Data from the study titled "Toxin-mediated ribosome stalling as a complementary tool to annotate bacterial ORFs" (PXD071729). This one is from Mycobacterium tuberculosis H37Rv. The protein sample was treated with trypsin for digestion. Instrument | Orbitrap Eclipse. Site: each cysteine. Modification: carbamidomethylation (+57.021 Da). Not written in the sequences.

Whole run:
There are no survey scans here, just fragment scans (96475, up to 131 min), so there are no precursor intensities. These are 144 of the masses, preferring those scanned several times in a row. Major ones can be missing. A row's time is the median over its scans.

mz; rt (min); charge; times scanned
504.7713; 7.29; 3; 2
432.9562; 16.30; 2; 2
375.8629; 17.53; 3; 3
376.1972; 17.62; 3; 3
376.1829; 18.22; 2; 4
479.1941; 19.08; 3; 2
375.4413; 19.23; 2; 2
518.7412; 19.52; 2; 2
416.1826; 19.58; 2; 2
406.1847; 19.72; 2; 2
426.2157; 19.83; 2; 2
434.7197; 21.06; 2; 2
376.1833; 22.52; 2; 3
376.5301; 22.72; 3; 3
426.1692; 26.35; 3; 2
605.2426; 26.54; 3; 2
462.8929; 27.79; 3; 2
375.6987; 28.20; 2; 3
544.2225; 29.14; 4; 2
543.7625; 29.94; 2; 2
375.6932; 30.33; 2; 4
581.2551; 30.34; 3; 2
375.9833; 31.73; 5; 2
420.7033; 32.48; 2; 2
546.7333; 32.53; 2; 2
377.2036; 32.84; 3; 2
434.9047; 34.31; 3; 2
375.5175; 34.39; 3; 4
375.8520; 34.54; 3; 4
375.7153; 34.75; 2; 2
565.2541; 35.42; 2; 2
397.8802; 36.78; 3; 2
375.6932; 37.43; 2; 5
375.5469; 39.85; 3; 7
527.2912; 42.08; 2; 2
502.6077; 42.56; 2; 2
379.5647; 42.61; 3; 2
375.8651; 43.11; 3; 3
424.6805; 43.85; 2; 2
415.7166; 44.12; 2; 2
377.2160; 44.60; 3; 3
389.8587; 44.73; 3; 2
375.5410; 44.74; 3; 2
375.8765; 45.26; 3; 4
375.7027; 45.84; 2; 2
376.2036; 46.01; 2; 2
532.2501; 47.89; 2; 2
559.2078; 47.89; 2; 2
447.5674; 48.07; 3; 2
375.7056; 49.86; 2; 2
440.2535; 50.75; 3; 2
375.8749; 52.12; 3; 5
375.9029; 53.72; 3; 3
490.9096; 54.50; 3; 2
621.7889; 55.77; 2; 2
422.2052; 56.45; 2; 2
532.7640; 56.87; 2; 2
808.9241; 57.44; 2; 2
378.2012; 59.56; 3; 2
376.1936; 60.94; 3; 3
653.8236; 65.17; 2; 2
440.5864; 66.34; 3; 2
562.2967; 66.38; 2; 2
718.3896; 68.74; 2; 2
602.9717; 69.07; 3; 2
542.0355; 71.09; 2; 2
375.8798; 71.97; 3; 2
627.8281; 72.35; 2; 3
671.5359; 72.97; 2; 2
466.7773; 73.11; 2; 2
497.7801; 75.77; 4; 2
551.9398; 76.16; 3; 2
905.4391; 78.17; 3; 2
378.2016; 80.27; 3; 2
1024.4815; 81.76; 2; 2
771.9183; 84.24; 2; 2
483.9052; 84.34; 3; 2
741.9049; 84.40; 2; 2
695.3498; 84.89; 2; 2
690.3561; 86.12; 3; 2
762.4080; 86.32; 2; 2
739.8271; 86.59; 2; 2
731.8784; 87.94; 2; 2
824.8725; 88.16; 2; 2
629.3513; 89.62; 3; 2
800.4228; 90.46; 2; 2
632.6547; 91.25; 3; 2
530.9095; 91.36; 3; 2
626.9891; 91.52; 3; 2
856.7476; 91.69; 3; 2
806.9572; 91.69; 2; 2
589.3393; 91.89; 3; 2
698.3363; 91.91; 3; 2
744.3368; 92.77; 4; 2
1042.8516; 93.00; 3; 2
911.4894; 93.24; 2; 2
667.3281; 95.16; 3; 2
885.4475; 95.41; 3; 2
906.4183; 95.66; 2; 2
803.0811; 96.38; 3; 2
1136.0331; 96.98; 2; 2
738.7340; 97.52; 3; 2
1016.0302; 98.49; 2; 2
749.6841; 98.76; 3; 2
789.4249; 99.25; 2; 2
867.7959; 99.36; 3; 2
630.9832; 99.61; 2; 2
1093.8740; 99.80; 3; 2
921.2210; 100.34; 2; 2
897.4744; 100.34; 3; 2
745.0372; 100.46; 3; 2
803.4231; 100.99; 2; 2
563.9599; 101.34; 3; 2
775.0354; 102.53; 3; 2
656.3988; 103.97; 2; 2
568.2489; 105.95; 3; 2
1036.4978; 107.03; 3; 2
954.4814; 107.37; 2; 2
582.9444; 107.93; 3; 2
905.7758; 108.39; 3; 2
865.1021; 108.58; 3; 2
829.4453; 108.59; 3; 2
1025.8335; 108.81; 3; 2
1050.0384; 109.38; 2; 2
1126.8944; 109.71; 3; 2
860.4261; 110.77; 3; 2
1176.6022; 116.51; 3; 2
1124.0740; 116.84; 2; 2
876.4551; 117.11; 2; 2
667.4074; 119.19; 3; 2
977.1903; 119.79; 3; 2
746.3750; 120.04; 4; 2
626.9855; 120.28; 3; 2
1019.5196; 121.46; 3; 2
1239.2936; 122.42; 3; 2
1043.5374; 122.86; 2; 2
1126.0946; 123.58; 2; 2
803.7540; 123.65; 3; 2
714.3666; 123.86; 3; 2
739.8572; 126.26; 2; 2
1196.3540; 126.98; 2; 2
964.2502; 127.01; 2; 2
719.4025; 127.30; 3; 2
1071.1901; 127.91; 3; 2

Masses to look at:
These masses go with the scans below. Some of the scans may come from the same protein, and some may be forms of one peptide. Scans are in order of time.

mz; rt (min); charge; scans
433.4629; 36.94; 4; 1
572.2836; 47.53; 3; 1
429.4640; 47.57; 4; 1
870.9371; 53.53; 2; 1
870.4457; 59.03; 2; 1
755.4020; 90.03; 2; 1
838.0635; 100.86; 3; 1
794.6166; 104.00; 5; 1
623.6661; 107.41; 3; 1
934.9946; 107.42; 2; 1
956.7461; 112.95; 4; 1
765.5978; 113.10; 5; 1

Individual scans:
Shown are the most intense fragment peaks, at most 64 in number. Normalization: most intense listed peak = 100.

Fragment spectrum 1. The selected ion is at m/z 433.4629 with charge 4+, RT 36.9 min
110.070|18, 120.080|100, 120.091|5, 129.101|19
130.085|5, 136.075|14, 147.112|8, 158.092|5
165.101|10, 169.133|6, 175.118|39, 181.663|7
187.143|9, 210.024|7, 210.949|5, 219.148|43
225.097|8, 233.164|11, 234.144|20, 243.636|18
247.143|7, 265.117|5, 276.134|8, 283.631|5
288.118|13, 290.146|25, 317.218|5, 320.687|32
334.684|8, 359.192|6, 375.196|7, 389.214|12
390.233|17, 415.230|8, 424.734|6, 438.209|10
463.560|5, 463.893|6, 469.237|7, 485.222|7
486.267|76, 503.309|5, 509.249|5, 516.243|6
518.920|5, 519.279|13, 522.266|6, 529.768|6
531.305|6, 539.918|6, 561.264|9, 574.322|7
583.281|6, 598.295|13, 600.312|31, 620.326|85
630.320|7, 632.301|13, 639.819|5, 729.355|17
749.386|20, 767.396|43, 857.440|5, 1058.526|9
Top candidate: LFQM[+15.9949]HSNKENPVDR
Probability: 0.99
Source protein: Elongation factor G (fusA, P9WNM7)
Ion assignments: 110.07 Imm-H; 120.08 Imm-F; 158.09 y1-NH3; 175.12 y1; 225.10 internal-HS; 233.16 a2; 243.64 y4 2+; 276.13 internal-FQ; 290.15 y2; 389.21 b3; 469.24 y4-NH3; 486.27 y4; 529.77 y9 2+; 539.92 y13 3+; 583.28 y5-NH3; 598.30 y10 2+; 600.31 y5; 729.36 y6; 857.44 y7; 1058.53 y9
Another precursor seems to contribute: VFTEGVSK, 2+, precursor 433.74. Ions: 147.11 y1; 234.14 y2; 247.14 b2; 390.23 y4; 519.28 y5; 620.33 y6; 767.40 y7

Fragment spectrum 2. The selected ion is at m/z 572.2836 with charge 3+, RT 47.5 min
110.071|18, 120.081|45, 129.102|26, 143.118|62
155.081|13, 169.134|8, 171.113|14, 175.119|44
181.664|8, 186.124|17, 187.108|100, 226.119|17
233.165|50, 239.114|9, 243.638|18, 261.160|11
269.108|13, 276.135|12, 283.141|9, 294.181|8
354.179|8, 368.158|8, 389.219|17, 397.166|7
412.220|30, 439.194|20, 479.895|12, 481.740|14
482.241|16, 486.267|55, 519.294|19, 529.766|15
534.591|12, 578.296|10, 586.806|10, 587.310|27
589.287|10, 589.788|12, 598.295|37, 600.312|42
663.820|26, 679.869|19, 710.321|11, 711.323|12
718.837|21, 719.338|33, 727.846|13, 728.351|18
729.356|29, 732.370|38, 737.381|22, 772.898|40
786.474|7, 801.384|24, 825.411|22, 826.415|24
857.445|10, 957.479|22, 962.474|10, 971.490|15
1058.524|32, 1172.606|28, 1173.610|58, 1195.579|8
Compared with scan 1, this peptide measures about 15.99 Da lighter. Recurring here: scan 1's y4, y4 2+, y5, y6, y7, y9, y9 2+ and y10 2+. Shifted by that mass, divided by the ion's charge: that scan's y13 3+ to 534.59.
Top candidate: LFQMHSNKENPVDR
Probability: 0.99
Source protein: Elongation factor G (fusA, P9WNM7)
Ion assignments: 110.07 Imm-H; 120.08 Imm-F; 175.12 y1; 233.17 a2; 243.64 y4 2+; 261.16 b2; 269.11 internal-MH; 276.14 internal-FQ; 389.22 b3; 397.17 internal-QMH; 486.27 y4; 529.77 y9 2+; 534.59 y13 3+; 589.29 y10-H2O 2+; 589.79 y10-NH3 2+; 598.30 y10 2+; 600.31 y5; 663.82 b11 2+; 718.84 y12-H2O 2+; 719.34 y12-NH3 2+; 727.85 y12 2+; 728.35 y12 2+ M+1; 729.36 y6; 801.38 y13 2+; 857.45 y7; 971.49 y8; 1058.52 y9; 1195.58 y10
Another precursor seems to contribute: THEAPPVPGAPA, 2+, precursor 572.29. Ions: 187.11 y2; 239.11 b2; 368.16 b3; 412.22 y5; 439.19 b4; 732.37 b7; 957.48 b10

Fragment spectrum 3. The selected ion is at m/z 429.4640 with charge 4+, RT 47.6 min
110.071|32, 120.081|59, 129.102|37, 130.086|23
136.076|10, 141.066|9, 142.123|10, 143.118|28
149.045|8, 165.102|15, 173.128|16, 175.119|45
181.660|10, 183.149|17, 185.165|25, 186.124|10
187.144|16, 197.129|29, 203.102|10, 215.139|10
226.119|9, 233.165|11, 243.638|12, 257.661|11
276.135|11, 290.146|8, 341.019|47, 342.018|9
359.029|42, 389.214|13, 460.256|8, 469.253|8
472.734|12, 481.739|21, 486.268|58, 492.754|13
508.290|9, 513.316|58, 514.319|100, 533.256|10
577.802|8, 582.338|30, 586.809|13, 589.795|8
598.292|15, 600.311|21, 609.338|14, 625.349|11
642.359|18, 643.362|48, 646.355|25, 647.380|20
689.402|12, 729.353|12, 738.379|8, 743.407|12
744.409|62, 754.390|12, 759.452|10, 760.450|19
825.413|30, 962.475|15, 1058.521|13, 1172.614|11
Same neutral mass as scan 2, in a different charge state and at about the same time. Recurring here: that scan's b3, y1, y4, y4 2+, y5, y6, y9 and y10 2+.
Top candidate: LFQMHSNKENPVDR
Probability: 0.99
Source protein: Elongation factor G (fusA, P9WNM7)
Ion assignments: 110.07 Imm-H; 120.08 Imm-F; 175.12 y1; 233.17 a2; 243.64 y4 2+; 290.15 y2; 389.21 b3; 486.27 y4; 598.29 y10 2+; 600.31 y5; 729.35 y6; 1058.52 y9

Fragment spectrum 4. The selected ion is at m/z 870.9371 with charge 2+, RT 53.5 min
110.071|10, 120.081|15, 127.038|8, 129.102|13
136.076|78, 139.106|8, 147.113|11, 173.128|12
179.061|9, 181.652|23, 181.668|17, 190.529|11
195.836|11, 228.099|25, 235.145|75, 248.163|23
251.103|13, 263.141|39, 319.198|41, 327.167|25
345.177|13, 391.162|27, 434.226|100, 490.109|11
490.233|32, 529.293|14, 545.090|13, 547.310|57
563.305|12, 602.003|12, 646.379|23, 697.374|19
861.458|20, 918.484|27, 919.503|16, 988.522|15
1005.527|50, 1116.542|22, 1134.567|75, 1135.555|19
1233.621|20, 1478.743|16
Top candidate: VYSGTVESGSQVIN[+0.9840]ATK
Probability: 0.99
Source protein: Elongation factor G (fusA, P9WNM7)
Ion assignments: 129.10 y1-H2O; 136.08 Imm-Y; 147.11 y1; 235.15 a2; 248.16 y2; 251.10 internal-YS; 263.14 b2; 319.20 y3; 345.18 internal-SGTV; 434.23 y4; 490.23 b5-H2O; 529.29 y5-H2O; 547.31 y5; 646.38 y6; 861.46 y8; 918.48 y9; 1005.53 y10; 1116.54 y11-H2O; 1134.57 y11; 1233.62 y12; 1478.74 y15

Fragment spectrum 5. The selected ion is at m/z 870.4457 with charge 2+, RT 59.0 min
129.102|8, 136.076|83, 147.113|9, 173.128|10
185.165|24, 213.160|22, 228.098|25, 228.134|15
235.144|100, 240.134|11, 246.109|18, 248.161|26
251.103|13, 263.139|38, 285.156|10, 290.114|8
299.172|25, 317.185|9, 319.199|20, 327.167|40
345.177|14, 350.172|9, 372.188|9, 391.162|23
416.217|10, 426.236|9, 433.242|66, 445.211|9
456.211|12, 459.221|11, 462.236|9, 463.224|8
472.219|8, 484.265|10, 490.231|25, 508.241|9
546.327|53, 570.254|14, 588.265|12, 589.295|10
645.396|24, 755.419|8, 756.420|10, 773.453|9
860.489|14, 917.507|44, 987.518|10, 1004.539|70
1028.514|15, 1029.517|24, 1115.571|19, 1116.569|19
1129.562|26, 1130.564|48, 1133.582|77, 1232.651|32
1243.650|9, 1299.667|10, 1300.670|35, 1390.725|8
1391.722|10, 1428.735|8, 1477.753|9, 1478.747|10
Against scan 4, the neutral mass is about 0.98 Da lighter. Shared peaks include scan 4's b2, y1, y2 and y3. Shifted by that mass: that scan's y4 to 433.24, y5 to 546.33, y6 to 645.40, y8 to 860.49, y9 to 917.51.
Top candidate: VYSGTVESGSQVINATK
Probability: 0.99
Source protein: Elongation factor G (fusA, P9WNM7)
Ion assignments: 129.10 y1-H2O; 136.08 Imm-Y; 147.11 y1; 228.10 internal-SGT-H2O; 228.13 internal-QV; 235.14 a2; 246.11 internal-SGT; 248.16 y2; 251.10 internal-YS; 263.14 b2; 299.17 internal-INA; 319.20 y3; 345.18 internal-SGTV; 350.17 b3; 372.19 internal-GSQV; 416.22 y4-NH3; 433.24 y4; 490.23 b5-H2O; 508.24 b5; 546.33 y5; 589.30 b6-H2O; 645.40 y6; 756.42 y7-NH3; 773.45 y7; 860.49 y8; 917.51 y9; 987.52 y10-NH3; 1004.54 y10; 1115.57 y11-H2O; 1116.57 y11-H2O M+1; 1133.58 y11; 1232.65 y12; 1390.73 y14; 1391.72 y14 M+1; 1477.75 y15; 1478.75 y15 M+1
Another precursor seems to contribute: VIVQGITGSEATVHTAR, 2+, precursor 869.98. Ions: 213.16 b2; 484.27 y4; 755.42 y7; 1028.51 y10; 1129.56 y11; 1299.67 y13

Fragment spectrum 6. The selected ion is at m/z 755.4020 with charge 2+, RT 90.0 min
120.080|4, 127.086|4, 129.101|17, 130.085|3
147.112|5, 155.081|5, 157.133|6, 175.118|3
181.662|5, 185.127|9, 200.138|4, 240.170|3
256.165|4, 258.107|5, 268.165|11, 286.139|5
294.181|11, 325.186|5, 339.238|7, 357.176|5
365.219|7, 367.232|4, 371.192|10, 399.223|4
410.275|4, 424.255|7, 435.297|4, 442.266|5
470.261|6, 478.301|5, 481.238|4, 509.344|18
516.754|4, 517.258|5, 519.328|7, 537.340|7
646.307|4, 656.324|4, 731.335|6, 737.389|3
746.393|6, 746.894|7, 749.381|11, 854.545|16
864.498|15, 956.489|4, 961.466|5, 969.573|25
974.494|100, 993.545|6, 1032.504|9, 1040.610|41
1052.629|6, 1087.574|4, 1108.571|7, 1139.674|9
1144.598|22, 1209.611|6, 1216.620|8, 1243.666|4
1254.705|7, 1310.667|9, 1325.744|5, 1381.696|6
Top candidate: KATTDEPFAALAFK
Probability: 0.99
Source protein: Elongation factor G (fusA, P9WNM7)
Ion assignments: 120.08 Imm-F; 129.10 y1-H2O; 130.09 y1-NH3; 147.11 y1; 200.14 b2; 294.18 y2; 365.22 y3; 478.30 y4; 481.24 b9 2+; 516.75 b10 2+; 517.26 b5; 646.31 b6; 746.39 parent-H2O 2+; 746.89 parent-NH3 2+; 864.50 y8; 961.47 b9; 993.55 y9; 1032.50 b10; 1108.57 y10; 1209.61 y11; 1216.62 b12; 1310.67 y12; 1381.70 y13
Another precursor seems to contribute: LAADVADVPTVVIAR, 2+, precursor 755.44. Ions: 175.12 y1; 185.13 b2; 256.17 b3; 371.19 b4; 470.26 b5; 656.32 b7; 854.55 y8; 969.57 y9; 1040.61 y10; 1139.67 y11; 1254.71 y12; 1325.74 y13

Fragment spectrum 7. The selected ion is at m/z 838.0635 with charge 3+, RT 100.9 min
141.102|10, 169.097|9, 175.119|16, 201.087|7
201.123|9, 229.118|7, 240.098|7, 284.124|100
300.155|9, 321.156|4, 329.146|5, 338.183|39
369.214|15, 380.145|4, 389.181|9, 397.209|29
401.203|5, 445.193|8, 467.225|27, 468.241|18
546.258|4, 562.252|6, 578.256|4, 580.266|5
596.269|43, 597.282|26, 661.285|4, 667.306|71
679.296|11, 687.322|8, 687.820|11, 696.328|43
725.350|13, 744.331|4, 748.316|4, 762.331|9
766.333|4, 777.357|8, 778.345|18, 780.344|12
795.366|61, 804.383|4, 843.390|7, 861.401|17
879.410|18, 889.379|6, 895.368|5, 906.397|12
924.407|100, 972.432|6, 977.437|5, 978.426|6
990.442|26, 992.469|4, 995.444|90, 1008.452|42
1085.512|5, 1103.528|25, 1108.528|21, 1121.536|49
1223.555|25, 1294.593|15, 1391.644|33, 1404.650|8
Top candidate: LGETYDTVEIPADLAEQAEEYR
Probability: 0.99
Source protein: Elongation factor G (fusA, P9WNM7)
Ion assignments: 141.10 internal-PA-CO; 169.10 internal-PA; 175.12 y1; 201.09 internal-AE; 201.12 internal-TV; 229.12 internal-VE; 284.12 internal-PAD; 300.16 b3; 321.16 y2-NH3; 329.15 internal-AEQ; 338.18 y2; 380.15 internal-TYD; 389.18 y6-H2O 2+; 397.21 internal-IPAD; 401.20 b4; 445.19 internal-DTVE; 467.23 y3; 546.26 b5-H2O; 578.26 y4-H2O; 596.27 y4; 661.29 b6-H2O; 667.31 y5; 679.30 b6; 687.32 y12-H2O 2+; 687.82 y12-H2O 2+ M+1; 696.33 y12 2+; 762.33 b7-H2O; 777.36 y6-H2O; 778.35 y6-NH3; 780.34 b7; 795.37 y6; 861.40 b8-H2O; 879.41 b8; 906.40 y7-H2O; 924.41 y7; 977.44 y8-H2O; 978.43 y8-NH3; 990.44 b9-H2O; 995.44 y8; 1008.45 b9; 1103.53 b10-H2O; 1108.53 y9; 1121.54 b10; 1223.56 y10; 1294.59 y11; 1391.64 y12; 1404.65 b13

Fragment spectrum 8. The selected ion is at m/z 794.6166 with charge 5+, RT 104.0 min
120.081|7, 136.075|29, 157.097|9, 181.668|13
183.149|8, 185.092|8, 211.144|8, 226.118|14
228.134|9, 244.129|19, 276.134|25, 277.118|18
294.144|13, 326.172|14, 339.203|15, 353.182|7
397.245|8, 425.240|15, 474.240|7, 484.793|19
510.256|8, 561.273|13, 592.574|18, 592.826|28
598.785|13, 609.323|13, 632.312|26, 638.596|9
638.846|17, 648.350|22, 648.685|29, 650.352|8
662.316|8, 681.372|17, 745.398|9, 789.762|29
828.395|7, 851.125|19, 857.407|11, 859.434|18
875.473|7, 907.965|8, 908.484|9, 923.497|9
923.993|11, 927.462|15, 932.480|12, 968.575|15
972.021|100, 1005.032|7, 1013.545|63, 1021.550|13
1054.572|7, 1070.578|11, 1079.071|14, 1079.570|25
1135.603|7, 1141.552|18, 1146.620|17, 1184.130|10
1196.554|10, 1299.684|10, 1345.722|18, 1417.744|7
Top candidate: GVQPM[+15.9949]LDAVVDYLPSPLDVPPAIGHAPAKEDEEVVRK with an M+1 precursor
Probability: 0.90
Source protein: Elongation factor G (fusA, P9WNM7)
Ion assignments: 136.08 Imm-Y; 157.10 b2; 326.17 internal-PLD; 339.20 internal-PAIG; 425.24 internal-PLDV; 510.26 internal-PSPLD; 592.83 y10-H2O 2+; 609.32 internal-PSPLDV; 648.35 y18 3+; 648.69 y18 3+ M+1; 650.35 y11 2+; 681.37 y19 3+; 745.40 y13-H2O 2+; 789.76 y22 3+; 828.40 b8; 851.13 y24 3+; 923.50 y17 2+; 923.99 y17 2+ M+1; 927.46 b9; 972.02 y18 2+; 1021.55 y19 2+; 1079.07 y20 2+; 1079.57 y20 2+ M+1; 1135.60 y21 2+; 1141.55 b11; 1184.13 y22 2+; 1299.68 y11

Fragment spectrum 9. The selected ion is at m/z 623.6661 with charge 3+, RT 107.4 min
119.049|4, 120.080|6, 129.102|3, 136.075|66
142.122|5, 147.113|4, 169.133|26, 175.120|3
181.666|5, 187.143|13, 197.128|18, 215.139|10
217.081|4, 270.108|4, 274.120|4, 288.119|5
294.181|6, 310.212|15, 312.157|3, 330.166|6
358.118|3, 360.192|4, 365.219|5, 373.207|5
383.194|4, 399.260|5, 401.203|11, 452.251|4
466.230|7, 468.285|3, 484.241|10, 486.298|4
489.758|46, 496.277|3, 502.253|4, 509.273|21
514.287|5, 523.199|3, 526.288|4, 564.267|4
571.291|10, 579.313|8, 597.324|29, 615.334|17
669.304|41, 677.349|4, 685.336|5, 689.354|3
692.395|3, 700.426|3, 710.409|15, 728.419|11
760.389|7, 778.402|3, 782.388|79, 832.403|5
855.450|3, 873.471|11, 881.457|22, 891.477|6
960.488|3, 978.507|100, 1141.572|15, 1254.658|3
Top candidate: LTIASEIYPVLCGSAFK
Probability: 0.99
Source protein: Elongation factor G (fusA, P9WNM7)
Ion assignments: 120.08 Imm-F; 129.10 y1-H2O; 136.08 Imm-Y; 147.11 y1; 187.14 a2; 197.13 b2-H2O; 215.14 b2; 217.08 internal-SE; 270.11 internal-ASE-H2O; 274.12 internal-LC; 288.12 internal-ASE; 294.18 y2; 310.21 b3-H2O; 312.16 internal-SEI-H2O; 330.17 internal-SEI; 360.19 internal-YPV; 365.22 y3; 373.21 internal-TIAS; 399.26 b4; 401.20 internal-IASE; 452.25 y4; 468.29 b5-H2O; 486.30 b5; 489.76 y9 2+; 509.27 y5; 571.29 y10 2+; 597.32 b6-H2O; 615.33 b6; 669.30 y6; 700.43 a7; 710.41 b7-H2O; 728.42 b7; 782.39 y7; 873.47 b8-H2O; 881.46 y8; 891.48 b8; 960.49 y9-H2O; 978.51 y9; 1141.57 y10; 1254.66 y11

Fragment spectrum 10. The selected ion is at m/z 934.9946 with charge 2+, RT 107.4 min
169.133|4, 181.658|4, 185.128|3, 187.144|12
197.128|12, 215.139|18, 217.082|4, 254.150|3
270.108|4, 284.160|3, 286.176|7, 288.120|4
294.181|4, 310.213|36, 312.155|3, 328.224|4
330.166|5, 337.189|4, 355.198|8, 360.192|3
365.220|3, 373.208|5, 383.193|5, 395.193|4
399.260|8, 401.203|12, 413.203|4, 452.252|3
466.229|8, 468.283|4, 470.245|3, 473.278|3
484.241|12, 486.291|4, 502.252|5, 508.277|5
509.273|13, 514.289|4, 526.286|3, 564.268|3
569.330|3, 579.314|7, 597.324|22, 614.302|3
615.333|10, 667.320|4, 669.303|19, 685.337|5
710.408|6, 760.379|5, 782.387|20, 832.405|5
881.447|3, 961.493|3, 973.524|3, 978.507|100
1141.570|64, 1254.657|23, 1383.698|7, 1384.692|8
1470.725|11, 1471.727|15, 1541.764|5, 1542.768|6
The same neutral mass as scan 9, at another charge and at about the same time. Recurring here: that scan's y4, y5, y6, y7, y8, y9, y10 and y11.
Top candidate: LTIASEIYPVLCGSAFK
Probability: 0.99
Source protein: Elongation factor G (fusA, P9WNM7)
Ion assignments: 185.13 internal-IA; 187.14 a2; 197.13 b2-H2O; 215.14 b2; 217.08 internal-SE; 270.11 internal-ASE-H2O; 286.18 internal-TIA; 288.12 internal-ASE; 294.18 y2; 310.21 b3-H2O; 312.16 internal-SEI-H2O; 328.22 b3; 330.17 internal-SEI; 360.19 internal-YPV; 365.22 y3; 373.21 internal-TIAS; 399.26 b4; 401.20 internal-IASE; 452.25 y4; 468.28 b5-H2O; 470.25 internal-PVLC; 473.28 internal-IYPV; 486.29 b5; 509.27 y5; 597.32 b6-H2O; 615.33 b6; 669.30 y6; 710.41 b7-H2O; 782.39 y7; 881.45 y8; 978.51 y9; 1141.57 y10; 1254.66 y11; 1383.70 y12; 1384.69 y12 M+1; 1470.73 y13; 1471.73 y13 M+1; 1541.76 y14; 1542.77 y14 M+1

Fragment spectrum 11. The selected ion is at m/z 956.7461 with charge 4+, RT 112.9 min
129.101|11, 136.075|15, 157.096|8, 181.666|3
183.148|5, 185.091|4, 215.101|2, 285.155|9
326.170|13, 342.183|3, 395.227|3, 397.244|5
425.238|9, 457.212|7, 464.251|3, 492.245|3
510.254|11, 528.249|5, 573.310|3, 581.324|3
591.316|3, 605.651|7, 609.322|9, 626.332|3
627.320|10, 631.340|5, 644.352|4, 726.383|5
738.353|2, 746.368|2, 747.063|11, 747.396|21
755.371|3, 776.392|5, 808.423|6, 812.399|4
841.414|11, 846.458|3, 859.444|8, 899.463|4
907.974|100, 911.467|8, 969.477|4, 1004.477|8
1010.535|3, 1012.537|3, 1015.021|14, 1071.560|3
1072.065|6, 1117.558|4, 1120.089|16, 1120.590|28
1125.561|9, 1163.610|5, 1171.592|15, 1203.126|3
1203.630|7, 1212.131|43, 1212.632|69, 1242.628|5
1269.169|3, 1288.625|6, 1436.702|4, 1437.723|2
Top candidate: GVQPMLDAVVDYLPSPLDVPPAIGHAPAKEDEEVVR
Probability: 0.99
Source protein: Elongation factor G (fusA, P9WNM7)
Ion assignments: 129.10 a2; 136.08 Imm-Y; 157.10 b2; 185.09 internal-PS; 215.10 internal-VD; 285.16 b3; 326.17 internal-PLD; 342.18 internal-PML; 395.23 internal-LPSP; 425.24 internal-PLDV; 457.21 internal-PMLD; 510.25 internal-PSPLD; 528.25 internal-PMLDA; 573.31 internal-PPAIGH; 605.65 y17 3+; 609.32 internal-PSPLDV; 626.33 b6; 627.32 internal-PMLDAV; 631.34 y5; 746.37 y6; 747.06 y21 3+; 747.40 y21 3+ M+1; 808.42 y23 3+; 812.40 b8; 859.44 y16 2+; 899.46 y17-NH3 2+; 907.97 y17 2+; 911.47 b9; 1010.54 b10; 1015.02 y19 2+; 1071.56 y20 2+; 1072.07 y20 2+ M+1; 1120.09 y21 2+; 1120.59 y21 2+ M+1; 1125.56 b11; 1163.61 y22 2+; 1171.59 y10; 1203.13 y23-H2O 2+; 1203.63 y23-NH3 2+; 1212.13 y23 2+; 1212.63 y23 2+ M+1; 1242.63 y11; 1288.63 b12; 1436.70 y13

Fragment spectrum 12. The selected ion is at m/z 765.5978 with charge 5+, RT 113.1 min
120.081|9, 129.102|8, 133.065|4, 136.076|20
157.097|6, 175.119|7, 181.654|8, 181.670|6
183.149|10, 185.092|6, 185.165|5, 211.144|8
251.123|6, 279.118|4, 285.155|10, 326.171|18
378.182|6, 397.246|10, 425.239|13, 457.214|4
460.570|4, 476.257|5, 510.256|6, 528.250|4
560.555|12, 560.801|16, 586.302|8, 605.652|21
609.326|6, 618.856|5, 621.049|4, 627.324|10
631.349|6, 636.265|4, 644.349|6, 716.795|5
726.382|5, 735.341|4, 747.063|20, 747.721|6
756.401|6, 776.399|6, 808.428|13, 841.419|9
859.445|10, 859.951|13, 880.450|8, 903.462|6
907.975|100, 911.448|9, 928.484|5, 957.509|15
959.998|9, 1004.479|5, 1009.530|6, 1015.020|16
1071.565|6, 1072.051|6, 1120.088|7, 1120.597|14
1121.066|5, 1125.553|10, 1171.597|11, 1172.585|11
The same neutral mass as scan 11, at another charge and at about the same time. The peaks in common include that scan's y16 2+, y17 2+, y17 3+, y19 2+, y20 2+, y21 2+, y21 3+ and y23 3+.
Top candidate: GVQPMLDAVVDYLPSPLDVPPAIGHAPAKEDEEVVR
Probability: 0.90
Source protein: Elongation factor G (fusA, P9WNM7)
Ion assignments: 129.10 a2; 136.08 Imm-Y; 157.10 b2; 175.12 y1; 183.15 internal-LP-CO; 185.09 internal-PS; 211.14 internal-LP; 285.16 b3; 326.17 internal-PLD; 425.24 internal-PLDV; 457.21 internal-PMLD; 460.57 y12 3+; 510.26 internal-PSPLD; 528.25 internal-PMLDA; 586.30 y10 2+; 605.65 y17 3+; 609.33 internal-PSPLDV; 747.06 y21 3+; 808.43 y23 3+; 859.45 y16 2+; 859.95 y16 2+ M+1; 907.98 y17 2+; 957.51 y18 2+; 1015.02 y19 2+; 1071.57 y20 2+; 1120.09 y21 2+; 1120.60 y21 2+ M+1; 1125.55 b11; 1171.60 y10

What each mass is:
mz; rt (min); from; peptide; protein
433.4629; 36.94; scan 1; LFQM[+15.9949]HSNKENPVDR; fusA
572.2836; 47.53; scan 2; LFQMHSNKENPVDR; fusA
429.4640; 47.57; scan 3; LFQMHSNKENPVDR; fusA
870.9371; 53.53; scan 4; VYSGTVESGSQVIN[+0.9840]ATK; fusA
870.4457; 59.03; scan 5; VYSGTVESGSQVINATK; fusA
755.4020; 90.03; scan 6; KATTDEPFAALAFK; fusA
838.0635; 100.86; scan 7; LGETYDTVEIPADLAEQAEEYR; fusA
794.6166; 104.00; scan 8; GVQPM[+15.9949]LDAVVDYLPSPLDVPPAIGHAPAKEDEEVVRK with an M+1 precursor; fusA
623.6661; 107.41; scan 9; LTIASEIYPVLCGSAFK; fusA
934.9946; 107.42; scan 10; LTIASEIYPVLCGSAFK; fusA
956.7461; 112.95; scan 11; GVQPMLDAVVDYLPSPLDVPPAIGHAPAKEDEEVVR; fusA
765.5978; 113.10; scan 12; GVQPMLDAVVDYLPSPLDVPPAIGHAPAKEDEEVVR; fusA

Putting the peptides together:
- Scans 1, 2, 3, 4, 5, 6, 7, 8, 9, 10, 11 and 12: 7 peptides of Elongation factor G (fusA, P9WNM7). These scans cover residues 195-216, 252-268, 271-320, 335-351 and 360-373 of its 701 residues.